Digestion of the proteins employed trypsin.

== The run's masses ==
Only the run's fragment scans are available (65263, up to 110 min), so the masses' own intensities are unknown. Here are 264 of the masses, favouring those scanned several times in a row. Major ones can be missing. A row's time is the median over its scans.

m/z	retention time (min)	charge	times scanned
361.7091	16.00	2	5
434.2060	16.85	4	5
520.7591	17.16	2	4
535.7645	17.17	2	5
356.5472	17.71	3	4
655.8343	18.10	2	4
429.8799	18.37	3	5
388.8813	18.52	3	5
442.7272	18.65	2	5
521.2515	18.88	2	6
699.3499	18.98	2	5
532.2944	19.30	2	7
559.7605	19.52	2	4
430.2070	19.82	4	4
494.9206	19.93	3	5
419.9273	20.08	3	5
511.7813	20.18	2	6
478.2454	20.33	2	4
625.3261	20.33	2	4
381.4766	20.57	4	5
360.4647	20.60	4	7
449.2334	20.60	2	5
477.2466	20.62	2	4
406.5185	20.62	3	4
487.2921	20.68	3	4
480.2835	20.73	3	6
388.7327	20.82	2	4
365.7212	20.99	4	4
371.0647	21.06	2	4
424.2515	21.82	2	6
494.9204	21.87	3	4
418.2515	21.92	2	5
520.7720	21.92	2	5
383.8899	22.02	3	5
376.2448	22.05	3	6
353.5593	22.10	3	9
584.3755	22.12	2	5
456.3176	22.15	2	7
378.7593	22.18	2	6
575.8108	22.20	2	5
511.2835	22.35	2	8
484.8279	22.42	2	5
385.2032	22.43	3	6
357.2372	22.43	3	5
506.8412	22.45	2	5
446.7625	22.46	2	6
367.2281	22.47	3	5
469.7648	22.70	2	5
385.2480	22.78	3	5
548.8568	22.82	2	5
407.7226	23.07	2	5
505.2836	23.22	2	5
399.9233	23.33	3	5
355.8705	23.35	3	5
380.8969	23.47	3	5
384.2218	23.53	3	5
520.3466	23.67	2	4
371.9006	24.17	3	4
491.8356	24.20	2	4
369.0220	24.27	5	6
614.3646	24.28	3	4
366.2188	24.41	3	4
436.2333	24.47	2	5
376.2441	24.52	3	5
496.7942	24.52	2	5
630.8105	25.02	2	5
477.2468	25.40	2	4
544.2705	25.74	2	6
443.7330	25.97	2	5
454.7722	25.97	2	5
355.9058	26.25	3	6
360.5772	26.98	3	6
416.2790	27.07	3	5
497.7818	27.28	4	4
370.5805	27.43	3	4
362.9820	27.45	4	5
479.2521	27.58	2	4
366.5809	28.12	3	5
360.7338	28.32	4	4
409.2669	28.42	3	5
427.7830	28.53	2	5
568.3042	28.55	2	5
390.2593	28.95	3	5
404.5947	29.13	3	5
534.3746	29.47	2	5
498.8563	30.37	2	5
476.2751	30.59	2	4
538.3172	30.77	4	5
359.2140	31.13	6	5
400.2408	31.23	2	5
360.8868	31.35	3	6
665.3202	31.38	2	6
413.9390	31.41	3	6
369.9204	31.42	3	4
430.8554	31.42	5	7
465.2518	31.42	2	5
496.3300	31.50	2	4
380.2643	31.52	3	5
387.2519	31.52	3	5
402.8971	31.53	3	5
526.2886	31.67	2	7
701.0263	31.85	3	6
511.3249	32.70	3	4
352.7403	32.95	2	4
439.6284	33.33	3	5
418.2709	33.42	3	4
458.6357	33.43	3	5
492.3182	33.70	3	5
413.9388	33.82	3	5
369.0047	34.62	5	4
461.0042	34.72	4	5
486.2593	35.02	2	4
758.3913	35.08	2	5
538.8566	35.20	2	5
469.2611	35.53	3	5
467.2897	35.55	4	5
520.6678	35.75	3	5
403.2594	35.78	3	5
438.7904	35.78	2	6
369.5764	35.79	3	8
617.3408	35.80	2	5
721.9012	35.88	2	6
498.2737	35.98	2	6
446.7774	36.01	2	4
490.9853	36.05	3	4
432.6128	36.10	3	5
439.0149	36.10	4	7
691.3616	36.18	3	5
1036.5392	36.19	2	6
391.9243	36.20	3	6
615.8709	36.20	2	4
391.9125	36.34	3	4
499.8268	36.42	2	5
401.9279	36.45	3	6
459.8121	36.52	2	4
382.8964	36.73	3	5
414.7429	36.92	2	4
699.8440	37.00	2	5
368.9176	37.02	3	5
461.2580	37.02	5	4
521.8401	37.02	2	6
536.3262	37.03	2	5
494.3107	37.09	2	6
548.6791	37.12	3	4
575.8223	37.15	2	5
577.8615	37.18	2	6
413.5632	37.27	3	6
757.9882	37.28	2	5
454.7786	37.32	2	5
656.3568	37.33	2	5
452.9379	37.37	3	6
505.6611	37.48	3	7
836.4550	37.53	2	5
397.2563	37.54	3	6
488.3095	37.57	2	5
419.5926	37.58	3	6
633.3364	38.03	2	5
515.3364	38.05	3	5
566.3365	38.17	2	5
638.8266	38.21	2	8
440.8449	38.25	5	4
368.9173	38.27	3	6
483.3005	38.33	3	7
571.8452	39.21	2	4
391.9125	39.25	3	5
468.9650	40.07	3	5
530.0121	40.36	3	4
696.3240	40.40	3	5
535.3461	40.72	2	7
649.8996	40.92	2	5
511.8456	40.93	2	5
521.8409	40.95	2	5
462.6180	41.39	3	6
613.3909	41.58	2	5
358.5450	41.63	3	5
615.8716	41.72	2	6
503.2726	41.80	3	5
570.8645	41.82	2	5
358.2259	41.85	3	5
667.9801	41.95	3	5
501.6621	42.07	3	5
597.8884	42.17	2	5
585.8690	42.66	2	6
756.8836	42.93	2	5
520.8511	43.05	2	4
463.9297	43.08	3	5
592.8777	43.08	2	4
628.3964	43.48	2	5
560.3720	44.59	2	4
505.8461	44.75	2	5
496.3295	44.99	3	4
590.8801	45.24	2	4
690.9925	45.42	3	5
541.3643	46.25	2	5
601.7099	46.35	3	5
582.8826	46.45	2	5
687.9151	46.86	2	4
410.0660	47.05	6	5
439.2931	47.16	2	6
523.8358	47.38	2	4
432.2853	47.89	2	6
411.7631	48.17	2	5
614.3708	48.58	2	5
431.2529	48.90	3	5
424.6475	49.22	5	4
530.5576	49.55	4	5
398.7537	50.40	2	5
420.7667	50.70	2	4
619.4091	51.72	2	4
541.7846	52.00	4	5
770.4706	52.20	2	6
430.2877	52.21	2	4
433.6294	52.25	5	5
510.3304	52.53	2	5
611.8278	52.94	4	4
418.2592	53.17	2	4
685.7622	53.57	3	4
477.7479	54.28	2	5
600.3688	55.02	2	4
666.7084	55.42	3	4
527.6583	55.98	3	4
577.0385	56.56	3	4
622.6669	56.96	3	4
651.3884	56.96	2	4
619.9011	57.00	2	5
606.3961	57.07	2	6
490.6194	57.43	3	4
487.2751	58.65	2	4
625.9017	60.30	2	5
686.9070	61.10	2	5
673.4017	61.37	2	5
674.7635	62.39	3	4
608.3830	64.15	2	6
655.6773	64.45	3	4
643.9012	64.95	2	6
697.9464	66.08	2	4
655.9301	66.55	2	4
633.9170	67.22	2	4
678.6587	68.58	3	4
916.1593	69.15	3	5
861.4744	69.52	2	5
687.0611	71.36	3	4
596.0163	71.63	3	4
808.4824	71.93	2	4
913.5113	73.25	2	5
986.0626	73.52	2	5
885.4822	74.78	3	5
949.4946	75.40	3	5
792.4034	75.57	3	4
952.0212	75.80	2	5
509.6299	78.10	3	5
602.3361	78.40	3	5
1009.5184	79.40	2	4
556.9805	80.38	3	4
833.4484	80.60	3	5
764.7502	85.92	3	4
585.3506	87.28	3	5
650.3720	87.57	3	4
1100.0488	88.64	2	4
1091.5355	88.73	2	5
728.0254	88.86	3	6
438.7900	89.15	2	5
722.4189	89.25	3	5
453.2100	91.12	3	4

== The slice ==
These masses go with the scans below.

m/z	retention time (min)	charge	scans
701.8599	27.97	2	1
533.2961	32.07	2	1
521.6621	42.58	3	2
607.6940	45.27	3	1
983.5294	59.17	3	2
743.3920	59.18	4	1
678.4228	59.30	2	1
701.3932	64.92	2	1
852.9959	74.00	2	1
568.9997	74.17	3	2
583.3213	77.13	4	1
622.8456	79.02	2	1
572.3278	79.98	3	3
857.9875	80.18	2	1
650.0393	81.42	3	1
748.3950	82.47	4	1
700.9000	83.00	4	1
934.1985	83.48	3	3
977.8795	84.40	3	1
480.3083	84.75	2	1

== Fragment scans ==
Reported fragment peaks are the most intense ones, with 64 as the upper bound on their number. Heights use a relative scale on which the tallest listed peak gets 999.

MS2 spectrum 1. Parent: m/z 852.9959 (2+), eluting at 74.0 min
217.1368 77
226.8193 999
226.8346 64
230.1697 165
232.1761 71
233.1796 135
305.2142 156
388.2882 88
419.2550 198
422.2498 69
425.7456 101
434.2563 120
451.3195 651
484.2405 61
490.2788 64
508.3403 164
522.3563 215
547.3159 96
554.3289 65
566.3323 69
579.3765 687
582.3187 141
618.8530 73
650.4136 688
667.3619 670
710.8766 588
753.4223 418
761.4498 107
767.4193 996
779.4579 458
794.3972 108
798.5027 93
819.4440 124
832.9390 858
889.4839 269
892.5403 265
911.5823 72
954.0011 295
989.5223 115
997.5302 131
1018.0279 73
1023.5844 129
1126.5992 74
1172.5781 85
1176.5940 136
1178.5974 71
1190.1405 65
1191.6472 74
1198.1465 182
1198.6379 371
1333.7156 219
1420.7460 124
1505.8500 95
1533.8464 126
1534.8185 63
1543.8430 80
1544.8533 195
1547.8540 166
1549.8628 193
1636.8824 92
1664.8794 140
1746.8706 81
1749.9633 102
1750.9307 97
Interpreted peaks: 451.3195: y(1) | 798.5027: y(4) | 911.5823: y(5) | 419.2550: b(1) | 582.3187: b(2) | 794.3972: b(4) | 554.3289: a(2) | 305.2142: whole tag
Best hit: (tmtpro)-NYPDIYALK(tmtpro) (prob. 90%)
Likely interfering peptide: (tmtpro)-NQFRPLASDSLMIEAGAK(tmtpro) (3+), giving 522.3563: y(2) | 547.3159: b(2) | 579.3765: y(3) | 650.4136: y(4) | 779.4579: y(5) | 892.5403: y(6) | 1023.5844: y(7) | 1333.7156: b(9) | 1420.7460: b(10) | 1664.8794: b(12)

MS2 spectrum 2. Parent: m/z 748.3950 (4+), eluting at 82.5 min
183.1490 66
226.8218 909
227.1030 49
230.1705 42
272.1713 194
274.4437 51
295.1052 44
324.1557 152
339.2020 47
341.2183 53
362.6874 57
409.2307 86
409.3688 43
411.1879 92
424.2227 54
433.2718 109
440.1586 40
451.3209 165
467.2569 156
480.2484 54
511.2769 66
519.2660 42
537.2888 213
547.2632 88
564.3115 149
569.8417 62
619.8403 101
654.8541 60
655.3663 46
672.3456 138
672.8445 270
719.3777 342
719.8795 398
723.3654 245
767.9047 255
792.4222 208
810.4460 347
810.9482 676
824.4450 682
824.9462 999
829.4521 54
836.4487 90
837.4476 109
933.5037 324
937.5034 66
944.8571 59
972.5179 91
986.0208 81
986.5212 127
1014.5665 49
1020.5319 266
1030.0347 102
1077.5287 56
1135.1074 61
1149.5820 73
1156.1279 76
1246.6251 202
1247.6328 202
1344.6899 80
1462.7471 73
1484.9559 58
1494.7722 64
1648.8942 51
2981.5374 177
Interpreted peaks: 272.1713: y(2) | 409.2307: y(3) | 537.2888: y(4) | 723.3654: y(5) | 836.4487: y(6) | 933.5037: y(7) | 467.2569: y(7) 2+ | 1020.5319: y(8) | 1149.5820: y(9) | 1246.6251: y(10) | 672.3456: y(11) 2+ | 433.2718: b(2) | 564.3115: b(3) | 792.4222: b(5) | 654.8541: b(9) 2+ | 719.3777: b(10) 2+ | 767.9047: b(11) 2+ | 824.4450: b(12) 2+ | 986.0208: b(15) 2+ | 719.8795: y(12)-H2O 2+ | 227.1030: internal-EP | 324.1557: internal-PPE | 411.1879: internal-PPES | 547.2632: internal-FNRE | 824.9462: b(12) 2+ isotope | 986.5212: b(15) 2+ isotope | 1247.6328: y(10) isotope
Best hit: (tmtpro)-GAMLDVFNREPLPPESPLWQHPR (prob. 99%)

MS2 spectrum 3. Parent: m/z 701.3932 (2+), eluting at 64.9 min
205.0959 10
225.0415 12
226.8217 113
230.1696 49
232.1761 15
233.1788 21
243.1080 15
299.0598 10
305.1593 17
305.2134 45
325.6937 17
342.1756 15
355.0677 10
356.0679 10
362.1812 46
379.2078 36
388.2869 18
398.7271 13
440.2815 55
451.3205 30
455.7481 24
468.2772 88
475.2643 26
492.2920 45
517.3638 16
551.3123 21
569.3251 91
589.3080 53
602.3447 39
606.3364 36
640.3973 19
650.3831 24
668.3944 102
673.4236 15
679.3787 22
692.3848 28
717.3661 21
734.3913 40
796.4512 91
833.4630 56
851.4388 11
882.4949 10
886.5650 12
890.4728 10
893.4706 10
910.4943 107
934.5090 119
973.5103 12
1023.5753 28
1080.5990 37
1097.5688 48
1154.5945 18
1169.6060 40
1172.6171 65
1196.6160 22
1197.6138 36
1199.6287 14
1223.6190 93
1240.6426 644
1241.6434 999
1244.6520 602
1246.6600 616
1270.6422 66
Interpreted peaks: 379.2078: y(3) | 492.2920: y(4) | 606.3364: y(5) | 734.3913: y(6) | 833.4630: y(7) | 934.5090: y(8) | 468.2772: b(1) | 569.3251: b(2) | 668.3944: b(3) | 796.4512: b(4) | 910.4943: b(5) | 1023.5753: b(6) | 1080.5990: b(7) | 305.1593: y(2)-NH3 | 362.1812: y(3)-NH3 | 475.2643: y(4)-NH3 | 589.3080: y(5)-NH3 | 717.3661: y(6)-NH3 | 551.3123: b(2)-H2O | 650.3831: b(3)-H2O | 893.4706: b(5)-NH3 | 440.2815: a(1) | 640.3973: a(3) | 882.4949: a(5) | 692.3848: precursor-H2O 2+ | 342.1756: internal-VQN | 305.2134: whole tag
Best hit: (tmtpro)-YTVQNLGFR (prob. 99%)

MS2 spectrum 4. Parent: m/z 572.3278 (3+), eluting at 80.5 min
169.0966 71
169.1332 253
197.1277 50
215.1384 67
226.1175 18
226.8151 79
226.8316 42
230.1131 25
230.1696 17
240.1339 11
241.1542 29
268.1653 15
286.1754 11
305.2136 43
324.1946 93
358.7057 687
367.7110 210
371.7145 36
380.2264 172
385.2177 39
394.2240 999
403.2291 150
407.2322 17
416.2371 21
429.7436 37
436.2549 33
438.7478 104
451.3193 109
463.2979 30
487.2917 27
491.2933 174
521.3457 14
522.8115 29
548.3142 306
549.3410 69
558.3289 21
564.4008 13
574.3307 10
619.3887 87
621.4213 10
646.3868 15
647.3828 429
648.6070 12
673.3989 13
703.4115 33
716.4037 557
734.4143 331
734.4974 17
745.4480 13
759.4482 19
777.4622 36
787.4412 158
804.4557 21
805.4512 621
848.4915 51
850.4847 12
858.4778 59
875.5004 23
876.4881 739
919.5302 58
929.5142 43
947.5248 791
Interpreted peaks: 451.3193: y(1) | 564.4008: y(2) | 621.4213: y(3) | 436.2549: b(1) | 549.3410: b(2) | 646.3868: b(3) | 703.4115: b(4) | 850.4847: b(5) | 521.3457: a(2) | 305.2136: whole tag
Best hit: (tmtpro)-MIPGFEDGIK(tmtpro) (prob. 90%)

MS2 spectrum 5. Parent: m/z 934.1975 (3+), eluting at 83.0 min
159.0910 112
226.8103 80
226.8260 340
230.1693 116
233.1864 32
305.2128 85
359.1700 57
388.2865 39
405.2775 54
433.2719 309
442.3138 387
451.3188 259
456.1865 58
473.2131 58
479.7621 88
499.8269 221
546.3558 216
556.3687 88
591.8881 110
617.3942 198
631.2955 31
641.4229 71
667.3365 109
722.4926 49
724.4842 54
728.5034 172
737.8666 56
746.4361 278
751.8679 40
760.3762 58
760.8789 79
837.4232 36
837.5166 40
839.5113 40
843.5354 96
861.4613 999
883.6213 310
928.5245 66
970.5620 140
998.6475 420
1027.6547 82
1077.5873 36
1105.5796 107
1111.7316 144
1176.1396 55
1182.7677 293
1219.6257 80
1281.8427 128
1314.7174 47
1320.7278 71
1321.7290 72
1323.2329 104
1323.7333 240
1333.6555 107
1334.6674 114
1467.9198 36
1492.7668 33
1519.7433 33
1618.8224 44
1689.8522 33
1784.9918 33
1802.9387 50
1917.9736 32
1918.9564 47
Interpreted peaks: 451.3188: y(1) | 883.6213: y(2) | 442.3138: y(2) 2+ | 998.6475: y(3) | 499.8269: y(3) 2+ | 1111.7316: y(4) | 556.3687: y(4) 2+ | 1182.7677: y(5) | 591.8881: y(5) 2+ | 1281.8427: y(6) | 641.4229: y(6) 2+ | 1467.9198: y(7) | 970.5620: y(11) 2+ | 433.2719: b(1) | 546.3558: b(2) | 617.3942: b(3) | 746.4361: b(4) | 861.4613: b(5) | 1105.5796: b(7) | 1219.6257: b(8) | 1519.7433: b(10) | 1618.8224: b(11) | 1689.8522: b(12) | 1802.9387: b(13) | 1917.9736: b(14) | 1176.1396: y(15)-NH3 2+ | 405.2775: a(1) | 1077.5873: a(7) | 928.5245: precursor-NH3 3+ | 359.1700: internal-PFN | 473.2131: internal-PFNN | 159.0910: immonium W | 305.2128: whole tag
Best hit: (tmtpro)-QLAEDPFNNWVALN(deam)K(tmtpro)K(tmtpro) (prob. 99%)

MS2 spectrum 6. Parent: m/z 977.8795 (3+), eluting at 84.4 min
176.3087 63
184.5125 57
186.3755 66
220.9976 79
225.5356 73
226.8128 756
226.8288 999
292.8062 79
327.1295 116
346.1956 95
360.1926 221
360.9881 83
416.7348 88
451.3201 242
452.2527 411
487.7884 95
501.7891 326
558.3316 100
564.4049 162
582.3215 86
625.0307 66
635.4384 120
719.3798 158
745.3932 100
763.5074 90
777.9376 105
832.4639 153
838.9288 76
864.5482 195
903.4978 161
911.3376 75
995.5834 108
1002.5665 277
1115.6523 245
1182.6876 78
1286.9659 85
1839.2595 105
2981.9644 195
Interpreted peaks: 451.3201: y(1) | 564.4049: y(2) | 635.4384: y(3) | 763.5074: y(4) | 864.5482: y(5) | 995.5834: y(6) | 582.3215: b(2) | 719.3798: b(3) | 360.1926: b(3) 2+ | 832.4639: b(4) | 416.7348: b(4) 2+ | 903.4978: b(5) | 452.2527: b(5) 2+ | 1002.5665: b(6) | 501.7891: b(6) 2+ | 1115.6523: b(7) | 558.3316: b(7) 2+ | 777.9376: b(12) 2+ | 327.1295: internal-PGDG
Best hit: (tmtpro)-NYHIAVLPGDGIGPEVMTQALK(tmtpro) (prob. 99%)

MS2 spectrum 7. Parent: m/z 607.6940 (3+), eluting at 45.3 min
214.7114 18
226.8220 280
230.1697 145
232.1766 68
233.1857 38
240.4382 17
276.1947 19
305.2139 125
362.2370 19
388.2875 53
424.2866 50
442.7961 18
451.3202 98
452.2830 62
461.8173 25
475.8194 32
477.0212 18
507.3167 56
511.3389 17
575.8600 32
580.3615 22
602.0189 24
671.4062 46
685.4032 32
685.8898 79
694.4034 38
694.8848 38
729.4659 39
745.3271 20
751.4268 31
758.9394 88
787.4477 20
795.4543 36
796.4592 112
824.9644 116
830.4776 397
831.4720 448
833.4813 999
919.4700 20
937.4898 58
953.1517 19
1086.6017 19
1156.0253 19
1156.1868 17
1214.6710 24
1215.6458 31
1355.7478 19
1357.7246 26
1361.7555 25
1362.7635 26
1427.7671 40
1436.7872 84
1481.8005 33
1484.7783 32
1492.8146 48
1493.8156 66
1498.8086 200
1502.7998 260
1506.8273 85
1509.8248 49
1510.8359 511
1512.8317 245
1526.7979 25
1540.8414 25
Interpreted peaks: 451.3202: y(1) | 580.3615: y(2) | 694.4034: y(3) | 751.4268: y(4) | 937.4898: y(6) | 685.4032: y(7) 2+ | 452.2830: b(1) | 442.7961: b(2) 2+ | 507.3167: b(3) 2+ | 424.2866: a(1) | 602.0189: precursor-NH3 3+ | 305.2139: whole tag
Best hit: (tmtpro)-FK(tmtpro)EGGNEK(tmtpro) (prob. 90%)

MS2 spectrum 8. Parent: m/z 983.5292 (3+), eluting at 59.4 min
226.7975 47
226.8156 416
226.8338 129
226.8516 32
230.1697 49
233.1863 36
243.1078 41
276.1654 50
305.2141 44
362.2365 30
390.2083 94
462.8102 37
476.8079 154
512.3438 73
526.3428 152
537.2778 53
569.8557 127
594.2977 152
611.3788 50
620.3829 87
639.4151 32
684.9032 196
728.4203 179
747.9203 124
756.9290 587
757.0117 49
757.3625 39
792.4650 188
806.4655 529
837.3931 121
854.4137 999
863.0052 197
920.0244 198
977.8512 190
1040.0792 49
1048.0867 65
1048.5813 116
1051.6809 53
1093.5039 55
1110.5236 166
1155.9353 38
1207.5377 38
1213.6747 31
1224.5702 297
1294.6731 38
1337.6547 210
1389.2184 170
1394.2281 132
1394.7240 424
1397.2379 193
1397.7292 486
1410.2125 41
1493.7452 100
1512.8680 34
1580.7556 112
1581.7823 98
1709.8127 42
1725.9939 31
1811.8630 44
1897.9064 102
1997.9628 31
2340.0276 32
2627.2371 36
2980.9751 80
Interpreted peaks: 276.1654: y(2) | 390.2083: y(3) | 537.2778: y(4) | 594.2977: y(5) | 757.3625: y(6) | 854.4137: y(7) | 1110.5236: y(9) | 1224.5702: y(10) | 1337.6547: y(11) | 1493.7452: y(13) | 1580.7556: y(14) | 1709.8127: y(15) | 1897.9064: y(17) | 362.2365: b(1) | 476.8079: b(4) 2+ | 1051.6809: b(5) | 526.3428: b(5) 2+ | 569.8557: b(6) 2+ | 620.3829: b(7) 2+ | 684.9032: b(8) 2+ | 728.4203: b(9) 2+ | 1512.8680: b(10) | 756.9290: b(10) 2+ | 806.4655: b(11) 2+ | 863.0052: b(12) 2+ | 920.0244: b(13) 2+ | 1048.0867: b(15) 2+ | 837.3931: y(7)-NH3 | 1093.5039: y(9)-NH3 | 1207.5377: y(10)-NH3 | 611.3788: b(7)-H2O 2+ | 747.9203: b(10)-H2O 2+ | 977.8512: precursor-NH3 3+ | 243.1078: internal-NQ | 305.2141: whole tag | 1048.5813: b(15) 2+ isotope
Best hit: (tmtpro)-GK(tmtpro)GTVSTESGVLNQQPYGFNTR (prob. 99%)

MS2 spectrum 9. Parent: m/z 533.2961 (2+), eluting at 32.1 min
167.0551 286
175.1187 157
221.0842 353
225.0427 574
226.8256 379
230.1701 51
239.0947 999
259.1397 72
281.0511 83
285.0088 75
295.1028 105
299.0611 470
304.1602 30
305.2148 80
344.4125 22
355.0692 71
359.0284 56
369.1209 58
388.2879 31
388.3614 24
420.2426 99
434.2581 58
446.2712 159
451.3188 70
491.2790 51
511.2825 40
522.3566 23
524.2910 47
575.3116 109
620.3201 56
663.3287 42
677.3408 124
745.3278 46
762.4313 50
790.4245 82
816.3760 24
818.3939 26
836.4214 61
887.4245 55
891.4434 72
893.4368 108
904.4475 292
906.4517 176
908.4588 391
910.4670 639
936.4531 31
Interpreted peaks: 175.1187: y(1) | 446.2712: y(4) | 575.3116: y(5) | 491.2790: b(2) | 620.3201: b(3) | 677.3408: b(4) | 790.4245: b(5) | 259.1397: y(2)-NH3 | 762.4313: a(5) | 524.2910: precursor-H2O 2+ | 305.2148: whole tag
Best hit: (tmtpro)-GEEGLTR (prob. 75%) / anything else (prob. 25%)

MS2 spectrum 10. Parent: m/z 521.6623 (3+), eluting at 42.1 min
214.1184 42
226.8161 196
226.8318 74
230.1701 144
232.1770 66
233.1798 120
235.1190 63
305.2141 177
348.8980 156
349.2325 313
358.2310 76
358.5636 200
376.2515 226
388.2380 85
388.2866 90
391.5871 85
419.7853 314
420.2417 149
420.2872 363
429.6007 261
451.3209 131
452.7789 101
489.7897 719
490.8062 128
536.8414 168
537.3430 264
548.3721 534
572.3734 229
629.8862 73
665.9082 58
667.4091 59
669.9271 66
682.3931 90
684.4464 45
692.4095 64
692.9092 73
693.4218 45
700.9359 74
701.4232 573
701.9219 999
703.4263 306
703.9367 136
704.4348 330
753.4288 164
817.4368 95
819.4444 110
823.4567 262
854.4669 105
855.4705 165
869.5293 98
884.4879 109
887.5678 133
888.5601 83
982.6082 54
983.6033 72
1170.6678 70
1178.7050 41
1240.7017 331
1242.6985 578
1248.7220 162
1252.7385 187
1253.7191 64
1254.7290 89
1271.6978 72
Interpreted peaks: 451.3209: y(1) | 548.3721: y(2) | 572.3734: y(7) 2+ | 420.2417: b(1) | 305.2141: whole tag
Best hit: (tmtpro)-DILQLQPK(tmtpro) (prob. 35%) / anything else (prob. 65%)

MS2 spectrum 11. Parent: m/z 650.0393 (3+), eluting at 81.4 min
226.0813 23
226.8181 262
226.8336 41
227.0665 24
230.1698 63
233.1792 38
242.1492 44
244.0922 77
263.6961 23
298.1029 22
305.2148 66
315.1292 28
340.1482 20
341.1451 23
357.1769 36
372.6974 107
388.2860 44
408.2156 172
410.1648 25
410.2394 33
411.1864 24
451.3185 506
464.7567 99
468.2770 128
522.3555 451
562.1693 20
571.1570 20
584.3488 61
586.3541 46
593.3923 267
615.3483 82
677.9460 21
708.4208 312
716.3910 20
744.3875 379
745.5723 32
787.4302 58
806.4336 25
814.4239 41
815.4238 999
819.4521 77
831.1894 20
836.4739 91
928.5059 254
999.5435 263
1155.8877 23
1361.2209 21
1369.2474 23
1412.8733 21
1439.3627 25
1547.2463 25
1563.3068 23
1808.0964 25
Interpreted peaks: 451.3185: y(1) | 522.3555: y(2) | 593.3923: y(3) | 708.4208: y(4) | 836.4739: y(5) | 468.2770: b(1) | 615.3483: b(2) | 744.3875: b(3) | 815.4238: b(4) | 928.5059: b(5) | 999.5435: b(6) | 819.4521: y(5)-NH3 | 716.3910: a(3) | 787.4302: a(4) | 242.1492: internal-LQ | 244.0922: internal-QD | 315.1292: internal-QDA | 357.1769: internal-LQD | 305.2148: whole tag
Best hit: (tmtpro)-YFEAIALQDAAK(tmtpro) (prob. 99%)

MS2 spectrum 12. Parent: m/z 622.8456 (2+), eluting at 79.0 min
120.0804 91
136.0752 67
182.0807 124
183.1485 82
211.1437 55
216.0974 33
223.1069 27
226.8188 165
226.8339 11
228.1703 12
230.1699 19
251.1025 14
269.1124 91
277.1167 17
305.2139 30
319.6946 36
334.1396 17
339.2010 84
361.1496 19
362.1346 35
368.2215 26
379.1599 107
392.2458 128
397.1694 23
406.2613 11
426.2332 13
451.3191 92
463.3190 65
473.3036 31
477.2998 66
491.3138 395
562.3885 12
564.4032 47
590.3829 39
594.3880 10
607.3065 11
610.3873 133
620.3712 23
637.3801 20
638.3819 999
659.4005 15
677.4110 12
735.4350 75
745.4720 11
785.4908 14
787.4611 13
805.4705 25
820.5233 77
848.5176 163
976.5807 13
Interpreted peaks: 182.0807: y(1) | 269.1124: y(2) | 397.1694: y(3) | 607.3065: y(5) | 392.2458: b(1) | 491.3138: b(2) | 638.3819: b(3) | 735.4350: b(4) | 848.5176: b(5) | 976.5807: b(6) | 251.1025: y(2)-H2O | 379.1599: y(3)-H2O | 473.3036: b(2)-H2O | 620.3712: b(3)-H2O | 463.3190: a(2) | 610.3873: a(3) | 820.5233: a(5) | 183.1485: internal-PI-CO | 211.1437: internal-PI | 216.0974: internal-QS | 339.2010: internal-PIQ | 426.2332: internal-PIQS | 120.0804: immonium F | 136.0752: immonium Y | 305.2139: whole tag
Best hit: (tmtpro)-SVFPIQSY (prob. 99%)

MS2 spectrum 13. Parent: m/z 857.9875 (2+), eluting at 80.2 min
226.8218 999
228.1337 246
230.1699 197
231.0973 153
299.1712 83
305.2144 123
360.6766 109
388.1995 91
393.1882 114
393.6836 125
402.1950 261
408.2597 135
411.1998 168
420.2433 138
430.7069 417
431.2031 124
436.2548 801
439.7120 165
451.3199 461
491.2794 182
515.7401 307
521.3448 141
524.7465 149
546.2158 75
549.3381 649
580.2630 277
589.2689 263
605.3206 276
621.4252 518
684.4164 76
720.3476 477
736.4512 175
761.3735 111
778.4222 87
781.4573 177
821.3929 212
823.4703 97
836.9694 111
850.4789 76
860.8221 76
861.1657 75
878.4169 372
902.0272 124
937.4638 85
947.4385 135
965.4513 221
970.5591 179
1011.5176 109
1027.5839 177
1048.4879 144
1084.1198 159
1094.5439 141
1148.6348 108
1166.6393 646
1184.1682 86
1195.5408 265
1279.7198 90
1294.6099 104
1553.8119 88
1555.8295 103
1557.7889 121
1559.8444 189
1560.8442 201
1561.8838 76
The same neutral mass as scan 4, in a different charge state and at about the same time. Recurring here: scan 4's b(1), b(2), b(5), y(1) and y(3).
Interpreted peaks: 451.3199: y(1) | 621.4252: y(3) | 736.4512: y(4) | 1166.6393: y(8) | 1279.7198: y(9) | 436.2548: b(1) | 549.3381: b(2) | 850.4789: b(5) | 1094.5439: b(7) | 1148.6348: y(8)-H2O | 408.2597: a(1) | 521.3448: a(2) | 546.2158: internal-PGFED | 305.2144: whole tag
Best hit: (tmtpro)-MIPGFEDGIK(tmtpro) (prob. 99%)
Likely interfering peptide: (tmtpro)-DANDTGSTEVQVALLTAQINHLQGHFAEHK(tmtpro)K(tmtpro) (5+), giving 491.2794: b(2) | 605.3206: b(3) | 720.3476: b(4) | 821.3929: b(5) | 878.4169: b(6) | 965.4513: b(7) | 1195.5408: b(9) | 1294.6099: b(10)

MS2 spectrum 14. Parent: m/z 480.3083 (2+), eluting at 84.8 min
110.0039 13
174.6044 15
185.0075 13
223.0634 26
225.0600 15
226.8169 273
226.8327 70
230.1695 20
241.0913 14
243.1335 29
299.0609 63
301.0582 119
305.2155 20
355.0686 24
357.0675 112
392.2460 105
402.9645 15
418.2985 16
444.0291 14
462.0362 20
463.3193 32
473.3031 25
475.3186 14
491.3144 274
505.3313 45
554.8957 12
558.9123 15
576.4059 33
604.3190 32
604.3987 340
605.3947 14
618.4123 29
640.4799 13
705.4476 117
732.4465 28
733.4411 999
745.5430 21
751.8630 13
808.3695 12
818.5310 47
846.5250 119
Interpreted peaks: nothing assigned
Best hit: no confident match

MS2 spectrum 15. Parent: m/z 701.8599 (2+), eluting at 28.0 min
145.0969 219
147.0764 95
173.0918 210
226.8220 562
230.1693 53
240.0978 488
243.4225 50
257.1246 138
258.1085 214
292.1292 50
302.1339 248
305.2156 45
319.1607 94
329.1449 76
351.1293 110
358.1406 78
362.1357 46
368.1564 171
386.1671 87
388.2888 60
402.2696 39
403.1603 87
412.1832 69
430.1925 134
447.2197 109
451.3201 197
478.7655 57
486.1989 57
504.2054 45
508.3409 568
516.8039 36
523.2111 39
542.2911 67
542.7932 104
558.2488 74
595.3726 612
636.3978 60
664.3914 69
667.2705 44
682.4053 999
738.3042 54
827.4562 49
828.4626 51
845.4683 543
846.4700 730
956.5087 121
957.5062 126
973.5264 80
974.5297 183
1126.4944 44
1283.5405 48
Interpreted peaks: 451.3201: y(1) | 508.3409: y(2) | 595.3726: y(3) | 682.4053: y(4) | 845.4683: y(5) | 973.5264: y(6) | 173.0918: b(2) | 302.1339: b(3) | 430.1925: b(4) | 558.2488: b(5) | 664.3914: y(4)-H2O | 827.4562: y(5)-H2O | 956.5087: y(6)-NH3 | 542.2911: y(7)-H2O 2+ | 412.1832: b(4)-H2O | 145.0969: a(2) | 240.0978: internal-EQ-H2O | 257.1246: internal-QQ | 258.1085: internal-EQ | 292.1292: internal-QY | 329.1449: internal-AEQ | 368.1564: internal-EQQ-H2O | 386.1671: internal-EQQ | 305.2156: whole tag | 828.4626: y(5)-H2O isotope | 957.5062: y(6)-NH3 isotope
Best hit: TAEQQYSSGK(tmtpro) (prob. 99%)

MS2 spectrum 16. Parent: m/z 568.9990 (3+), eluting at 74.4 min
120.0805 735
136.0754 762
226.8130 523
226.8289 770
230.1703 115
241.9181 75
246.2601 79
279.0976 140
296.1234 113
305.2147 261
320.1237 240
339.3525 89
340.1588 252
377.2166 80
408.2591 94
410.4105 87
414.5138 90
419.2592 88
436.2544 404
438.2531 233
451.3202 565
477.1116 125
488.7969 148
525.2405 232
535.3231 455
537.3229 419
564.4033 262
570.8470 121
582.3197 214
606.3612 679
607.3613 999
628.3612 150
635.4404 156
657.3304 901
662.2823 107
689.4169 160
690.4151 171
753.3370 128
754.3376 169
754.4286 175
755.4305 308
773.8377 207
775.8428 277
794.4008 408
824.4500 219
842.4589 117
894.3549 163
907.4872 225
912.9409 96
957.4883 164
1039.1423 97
The same neutral mass as scan 1, in a different charge state and at about the same time. Shared peaks include scan 1's b(1), b(2), b(4) and y(1).
Interpreted peaks: 451.3202: y(1) | 564.4033: y(2) | 635.4404: y(3) | 419.2592: b(1) | 582.3197: b(2) | 794.4008: b(4) | 907.4872: b(5) | 136.0754: immonium Y | 305.2147: whole tag
Best hit: (tmtpro)-NYPDIYALK(tmtpro) (prob. 99%)

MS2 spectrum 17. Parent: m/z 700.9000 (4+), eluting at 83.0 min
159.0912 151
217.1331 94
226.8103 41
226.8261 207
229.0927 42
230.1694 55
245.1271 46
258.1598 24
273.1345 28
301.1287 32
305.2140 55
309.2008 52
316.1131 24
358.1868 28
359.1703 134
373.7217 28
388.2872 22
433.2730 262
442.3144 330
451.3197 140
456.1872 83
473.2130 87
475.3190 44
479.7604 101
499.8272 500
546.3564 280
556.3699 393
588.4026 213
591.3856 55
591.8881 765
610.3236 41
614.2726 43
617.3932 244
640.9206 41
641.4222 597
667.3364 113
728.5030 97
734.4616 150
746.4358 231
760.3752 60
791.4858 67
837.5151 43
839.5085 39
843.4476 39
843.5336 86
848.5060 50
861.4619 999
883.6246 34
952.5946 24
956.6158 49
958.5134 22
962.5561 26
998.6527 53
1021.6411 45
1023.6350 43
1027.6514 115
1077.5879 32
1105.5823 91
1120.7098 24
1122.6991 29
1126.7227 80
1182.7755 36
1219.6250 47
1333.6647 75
Same neutral mass as scan 5, at another charge and at about the same time. Shared peaks include scan 5's y(2), y(2) 2+, y(3), y(3) 2+, y(4) 2+, y(5), y(5) 2+ and y(6) 2+.
Interpreted peaks: 451.3197: y(1) | 883.6246: y(2) | 442.3144: y(2) 2+ | 998.6527: y(3) | 499.8272: y(3) 2+ | 556.3699: y(4) 2+ | 1182.7755: y(5) | 591.8881: y(5) 2+ | 641.4222: y(6) 2+ | 734.4616: y(7) 2+ | 791.4858: y(8) 2+ | 848.5060: y(9) 2+ | 433.2730: b(1) | 546.3564: b(2) | 617.3932: b(3) | 746.4358: b(4) | 861.4619: b(5) | 958.5134: b(6) | 1105.5823: b(7) | 1219.6250: b(8) | 1333.6647: b(9) | 843.4476: b(5)-H2O | 1077.5879: a(7) | 217.1331: internal-PF-CO | 229.0927: internal-NN | 245.1271: internal-PF | 273.1345: internal-NW-CO | 301.1287: internal-NW | 316.1131: internal-AED | 359.1703: internal-PFN | 473.2130: internal-PFNN | 159.0912: immonium W | 305.2140: whole tag
Best hit: (tmtpro)-QLAEDPFNNWVALN(deam)K(tmtpro)K(tmtpro) (prob. 99%)

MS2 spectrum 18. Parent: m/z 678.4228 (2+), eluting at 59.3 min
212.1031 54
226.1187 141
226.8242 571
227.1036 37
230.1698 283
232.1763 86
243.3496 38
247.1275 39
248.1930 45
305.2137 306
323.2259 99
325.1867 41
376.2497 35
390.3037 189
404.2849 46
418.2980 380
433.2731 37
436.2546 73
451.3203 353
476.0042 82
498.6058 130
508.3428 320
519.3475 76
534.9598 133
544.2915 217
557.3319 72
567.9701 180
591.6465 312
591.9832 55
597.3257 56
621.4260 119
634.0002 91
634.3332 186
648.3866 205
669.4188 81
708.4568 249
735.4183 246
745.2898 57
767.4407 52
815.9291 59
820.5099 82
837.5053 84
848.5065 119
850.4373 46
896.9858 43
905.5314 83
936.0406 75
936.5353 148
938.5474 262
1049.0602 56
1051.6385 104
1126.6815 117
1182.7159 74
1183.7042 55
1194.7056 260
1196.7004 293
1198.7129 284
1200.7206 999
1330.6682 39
Interpreted peaks: 451.3203: y(1) | 508.3428: y(2) | 621.4260: y(3) | 708.4568: y(4) | 837.5053: y(5) | 938.5474: y(6) | 418.2980: b(1) | 519.3475: b(2) | 648.3866: b(3) | 735.4183: b(4) | 848.5065: b(5) | 905.5314: b(6) | 390.3037: a(1) | 820.5099: a(5) | 669.4188: precursor-H2O 2+ | 305.2137: whole tag
Best hit: (tmtpro)-LTESLGK(tmtpro) (prob. 99%)

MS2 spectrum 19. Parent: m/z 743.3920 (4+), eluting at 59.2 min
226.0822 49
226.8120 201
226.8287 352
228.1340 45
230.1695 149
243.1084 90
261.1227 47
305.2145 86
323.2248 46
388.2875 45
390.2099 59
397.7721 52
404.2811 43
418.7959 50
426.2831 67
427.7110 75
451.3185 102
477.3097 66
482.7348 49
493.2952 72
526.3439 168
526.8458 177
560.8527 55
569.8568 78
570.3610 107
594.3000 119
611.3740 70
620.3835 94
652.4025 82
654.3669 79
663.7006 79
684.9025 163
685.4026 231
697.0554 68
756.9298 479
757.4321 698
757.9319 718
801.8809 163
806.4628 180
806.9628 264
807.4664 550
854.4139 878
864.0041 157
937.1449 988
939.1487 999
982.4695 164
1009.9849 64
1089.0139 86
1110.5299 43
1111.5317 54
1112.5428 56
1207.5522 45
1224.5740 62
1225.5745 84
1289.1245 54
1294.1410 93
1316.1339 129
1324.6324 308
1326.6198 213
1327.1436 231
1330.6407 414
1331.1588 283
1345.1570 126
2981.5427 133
Interpreted peaks: nothing assigned
Best hit: no confident match

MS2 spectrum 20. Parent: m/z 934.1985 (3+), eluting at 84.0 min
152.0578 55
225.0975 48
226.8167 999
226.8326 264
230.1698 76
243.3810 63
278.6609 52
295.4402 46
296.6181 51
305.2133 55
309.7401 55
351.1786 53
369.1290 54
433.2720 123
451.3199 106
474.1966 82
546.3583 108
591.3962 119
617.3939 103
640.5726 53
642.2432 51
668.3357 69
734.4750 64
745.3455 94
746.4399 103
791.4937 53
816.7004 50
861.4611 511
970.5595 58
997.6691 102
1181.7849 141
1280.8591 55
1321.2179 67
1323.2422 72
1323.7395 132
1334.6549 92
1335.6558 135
The same neutral mass as scan 17, at another charge. A modification may sit on another residue here, which would move the fragments between the two sites. Shared peaks include that scan's b(1), b(2), b(3), b(4), b(5), y(1) and y(8) 2+.
Interpreted peaks: 451.3199: y(1) | 997.6691: y(3) | 1181.7849: y(5) | 591.3962: y(5) 2+ | 1280.8591: y(6) | 791.4937: y(8) 2+ | 970.5595: y(11) 2+ | 433.2720: b(1) | 546.3583: b(2) | 617.3939: b(3) | 746.4399: b(4) | 861.4611: b(5) | 1334.6549: b(9) | 474.1966: internal-DPFN | 305.2133: whole tag | 1335.6558: b(9) isotope
Best hit: (tmtpro)-QLAEDPFNN(deam)WVALNK(tmtpro)K(tmtpro) (prob. 55%) / (tmtpro)-QLAEDPFN(deam)NWVALNK(tmtpro)K(tmtpro) (prob. 40%)

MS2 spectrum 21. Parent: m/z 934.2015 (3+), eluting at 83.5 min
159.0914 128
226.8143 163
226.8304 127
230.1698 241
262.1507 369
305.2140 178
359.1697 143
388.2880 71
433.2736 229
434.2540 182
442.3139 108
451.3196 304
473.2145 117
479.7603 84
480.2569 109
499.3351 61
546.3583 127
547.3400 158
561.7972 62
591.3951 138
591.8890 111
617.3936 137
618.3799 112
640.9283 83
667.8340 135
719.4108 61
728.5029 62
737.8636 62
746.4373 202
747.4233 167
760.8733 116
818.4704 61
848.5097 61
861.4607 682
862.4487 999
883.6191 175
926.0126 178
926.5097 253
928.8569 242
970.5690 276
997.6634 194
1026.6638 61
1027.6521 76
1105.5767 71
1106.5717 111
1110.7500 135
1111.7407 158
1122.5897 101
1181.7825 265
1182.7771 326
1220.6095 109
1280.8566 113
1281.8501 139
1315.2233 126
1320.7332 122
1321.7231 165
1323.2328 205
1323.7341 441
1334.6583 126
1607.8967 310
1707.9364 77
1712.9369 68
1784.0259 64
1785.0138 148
Same neutral mass as scan 17, in a different charge state and at about the same time. A modification may sit on another residue here, which would move the fragments between the two sites. Recurring here: that scan's b(3), b(4), b(5), b(7), y(1), y(2), y(2) 2+ and y(9) 2+.
Interpreted peaks: 451.3196: y(1) | 883.6191: y(2) | 442.3139: y(2) 2+ | 997.6634: y(3) | 499.3351: y(3) 2+ | 1110.7500: y(4) | 1181.7825: y(5) | 591.3951: y(5) 2+ | 1280.8566: y(6) | 640.9283: y(6) 2+ | 848.5097: y(9) 2+ | 970.5690: y(11) 2+ | 433.2736: b(1) | 546.3583: b(2) | 617.3936: b(3) | 746.4373: b(4) | 861.4607: b(5) | 1105.5767: b(7) | 1220.6095: b(8) | 1334.6583: b(9) | 159.0914: immonium W | 305.2140: whole tag | 1182.7771: y(5) isotope | 1281.8501: y(6) isotope
Best hit: (tmtpro)-QLAEDPFN(deam)NWVALNK(tmtpro)K(tmtpro) (prob. 80%) / (tmtpro)-QLAEDPFNN(deam)WVALNK(tmtpro)K(tmtpro) (prob. 15%)

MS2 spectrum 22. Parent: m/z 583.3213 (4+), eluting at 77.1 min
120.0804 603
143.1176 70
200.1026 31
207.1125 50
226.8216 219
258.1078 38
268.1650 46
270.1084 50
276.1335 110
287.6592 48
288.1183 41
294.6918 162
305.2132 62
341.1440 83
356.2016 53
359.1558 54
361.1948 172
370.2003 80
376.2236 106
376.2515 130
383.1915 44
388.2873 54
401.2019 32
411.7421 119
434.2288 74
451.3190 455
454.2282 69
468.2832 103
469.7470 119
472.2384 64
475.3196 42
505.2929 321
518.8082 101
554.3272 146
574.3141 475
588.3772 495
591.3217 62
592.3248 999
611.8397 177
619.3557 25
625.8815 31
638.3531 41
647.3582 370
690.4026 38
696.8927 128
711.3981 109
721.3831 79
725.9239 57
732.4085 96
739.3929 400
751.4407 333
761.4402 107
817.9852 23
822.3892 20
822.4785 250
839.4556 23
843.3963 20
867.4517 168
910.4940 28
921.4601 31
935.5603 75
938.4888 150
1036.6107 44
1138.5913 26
Interpreted peaks: 451.3190: y(1) | 588.3772: y(2) | 294.6918: y(2) 2+ | 751.4407: y(3) | 376.2236: y(3) 2+ | 822.4785: y(4) | 411.7421: y(4) 2+ | 935.5603: y(5) | 468.2832: y(5) 2+ | 1036.6107: y(6) | 518.8082: y(6) 2+ | 554.3272: y(7) 2+ | 611.8397: y(8) 2+ | 647.3582: y(9) 2+ | 696.8927: y(10) 2+ | 732.4085: y(11) 2+ | 376.2515: b(1) | 505.2929: b(2) | 592.3248: b(3) | 739.3929: b(4) | 867.4517: b(5) | 938.4888: b(6) | 638.3531: y(9)-H2O 2+ | 574.3141: b(3)-H2O | 721.3831: b(4)-H2O | 921.4601: b(6)-NH3 | 711.3981: a(4) | 839.4556: a(5) | 910.4940: a(6) | 200.1026: internal-QA | 258.1078: internal-ADA | 270.1084: internal-DAT-H2O | 276.1335: internal-FQ | 288.1183: internal-DAT | 359.1558: internal-ADAT | 401.2019: internal-DATL | 120.0804: immonium F | 305.2132: whole tag
Best hit: (tmtpro)-AESFQAVADATLAYHK(tmtpro) (prob. 99%)

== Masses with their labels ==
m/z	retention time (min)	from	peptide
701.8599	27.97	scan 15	TAEQQYSSGK(tmtpro)
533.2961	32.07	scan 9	(tmtpro)-GEEGLTR (uncertain)
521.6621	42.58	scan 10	(tmtpro)-DILQLQPK(tmtpro) (only a guess)
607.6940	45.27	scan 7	(tmtpro)-FK(tmtpro)EGGNEK(tmtpro)
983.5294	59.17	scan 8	(tmtpro)-GK(tmtpro)GTVSTESGVLNQQPYGFNTR
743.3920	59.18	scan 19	no label
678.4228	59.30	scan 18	(tmtpro)-LTESLGK(tmtpro)
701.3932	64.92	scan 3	(tmtpro)-YTVQNLGFR
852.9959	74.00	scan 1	(tmtpro)-NYPDIYALK(tmtpro)
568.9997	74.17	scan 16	(tmtpro)-NYPDIYALK(tmtpro)
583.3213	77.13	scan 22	(tmtpro)-AESFQAVADATLAYHK(tmtpro)
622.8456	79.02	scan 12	(tmtpro)-SVFPIQSY
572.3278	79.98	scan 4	(tmtpro)-MIPGFEDGIK(tmtpro)
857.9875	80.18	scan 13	(tmtpro)-MIPGFEDGIK(tmtpro)
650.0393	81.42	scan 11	(tmtpro)-YFEAIALQDAAK(tmtpro)
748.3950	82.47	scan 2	(tmtpro)-GAMLDVFNREPLPPESPLWQHPR
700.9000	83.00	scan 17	(tmtpro)-QLAEDPFNNWVALN(deam)K(tmtpro)K(tmtpro)
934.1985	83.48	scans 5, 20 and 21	(tmtpro)-QLAEDPFNNWVALN(deam)K(tmtpro)K(tmtpro)
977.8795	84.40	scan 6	(tmtpro)-NYHIAVLPGDGIGPEVMTQALK(tmtpro)
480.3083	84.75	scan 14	no label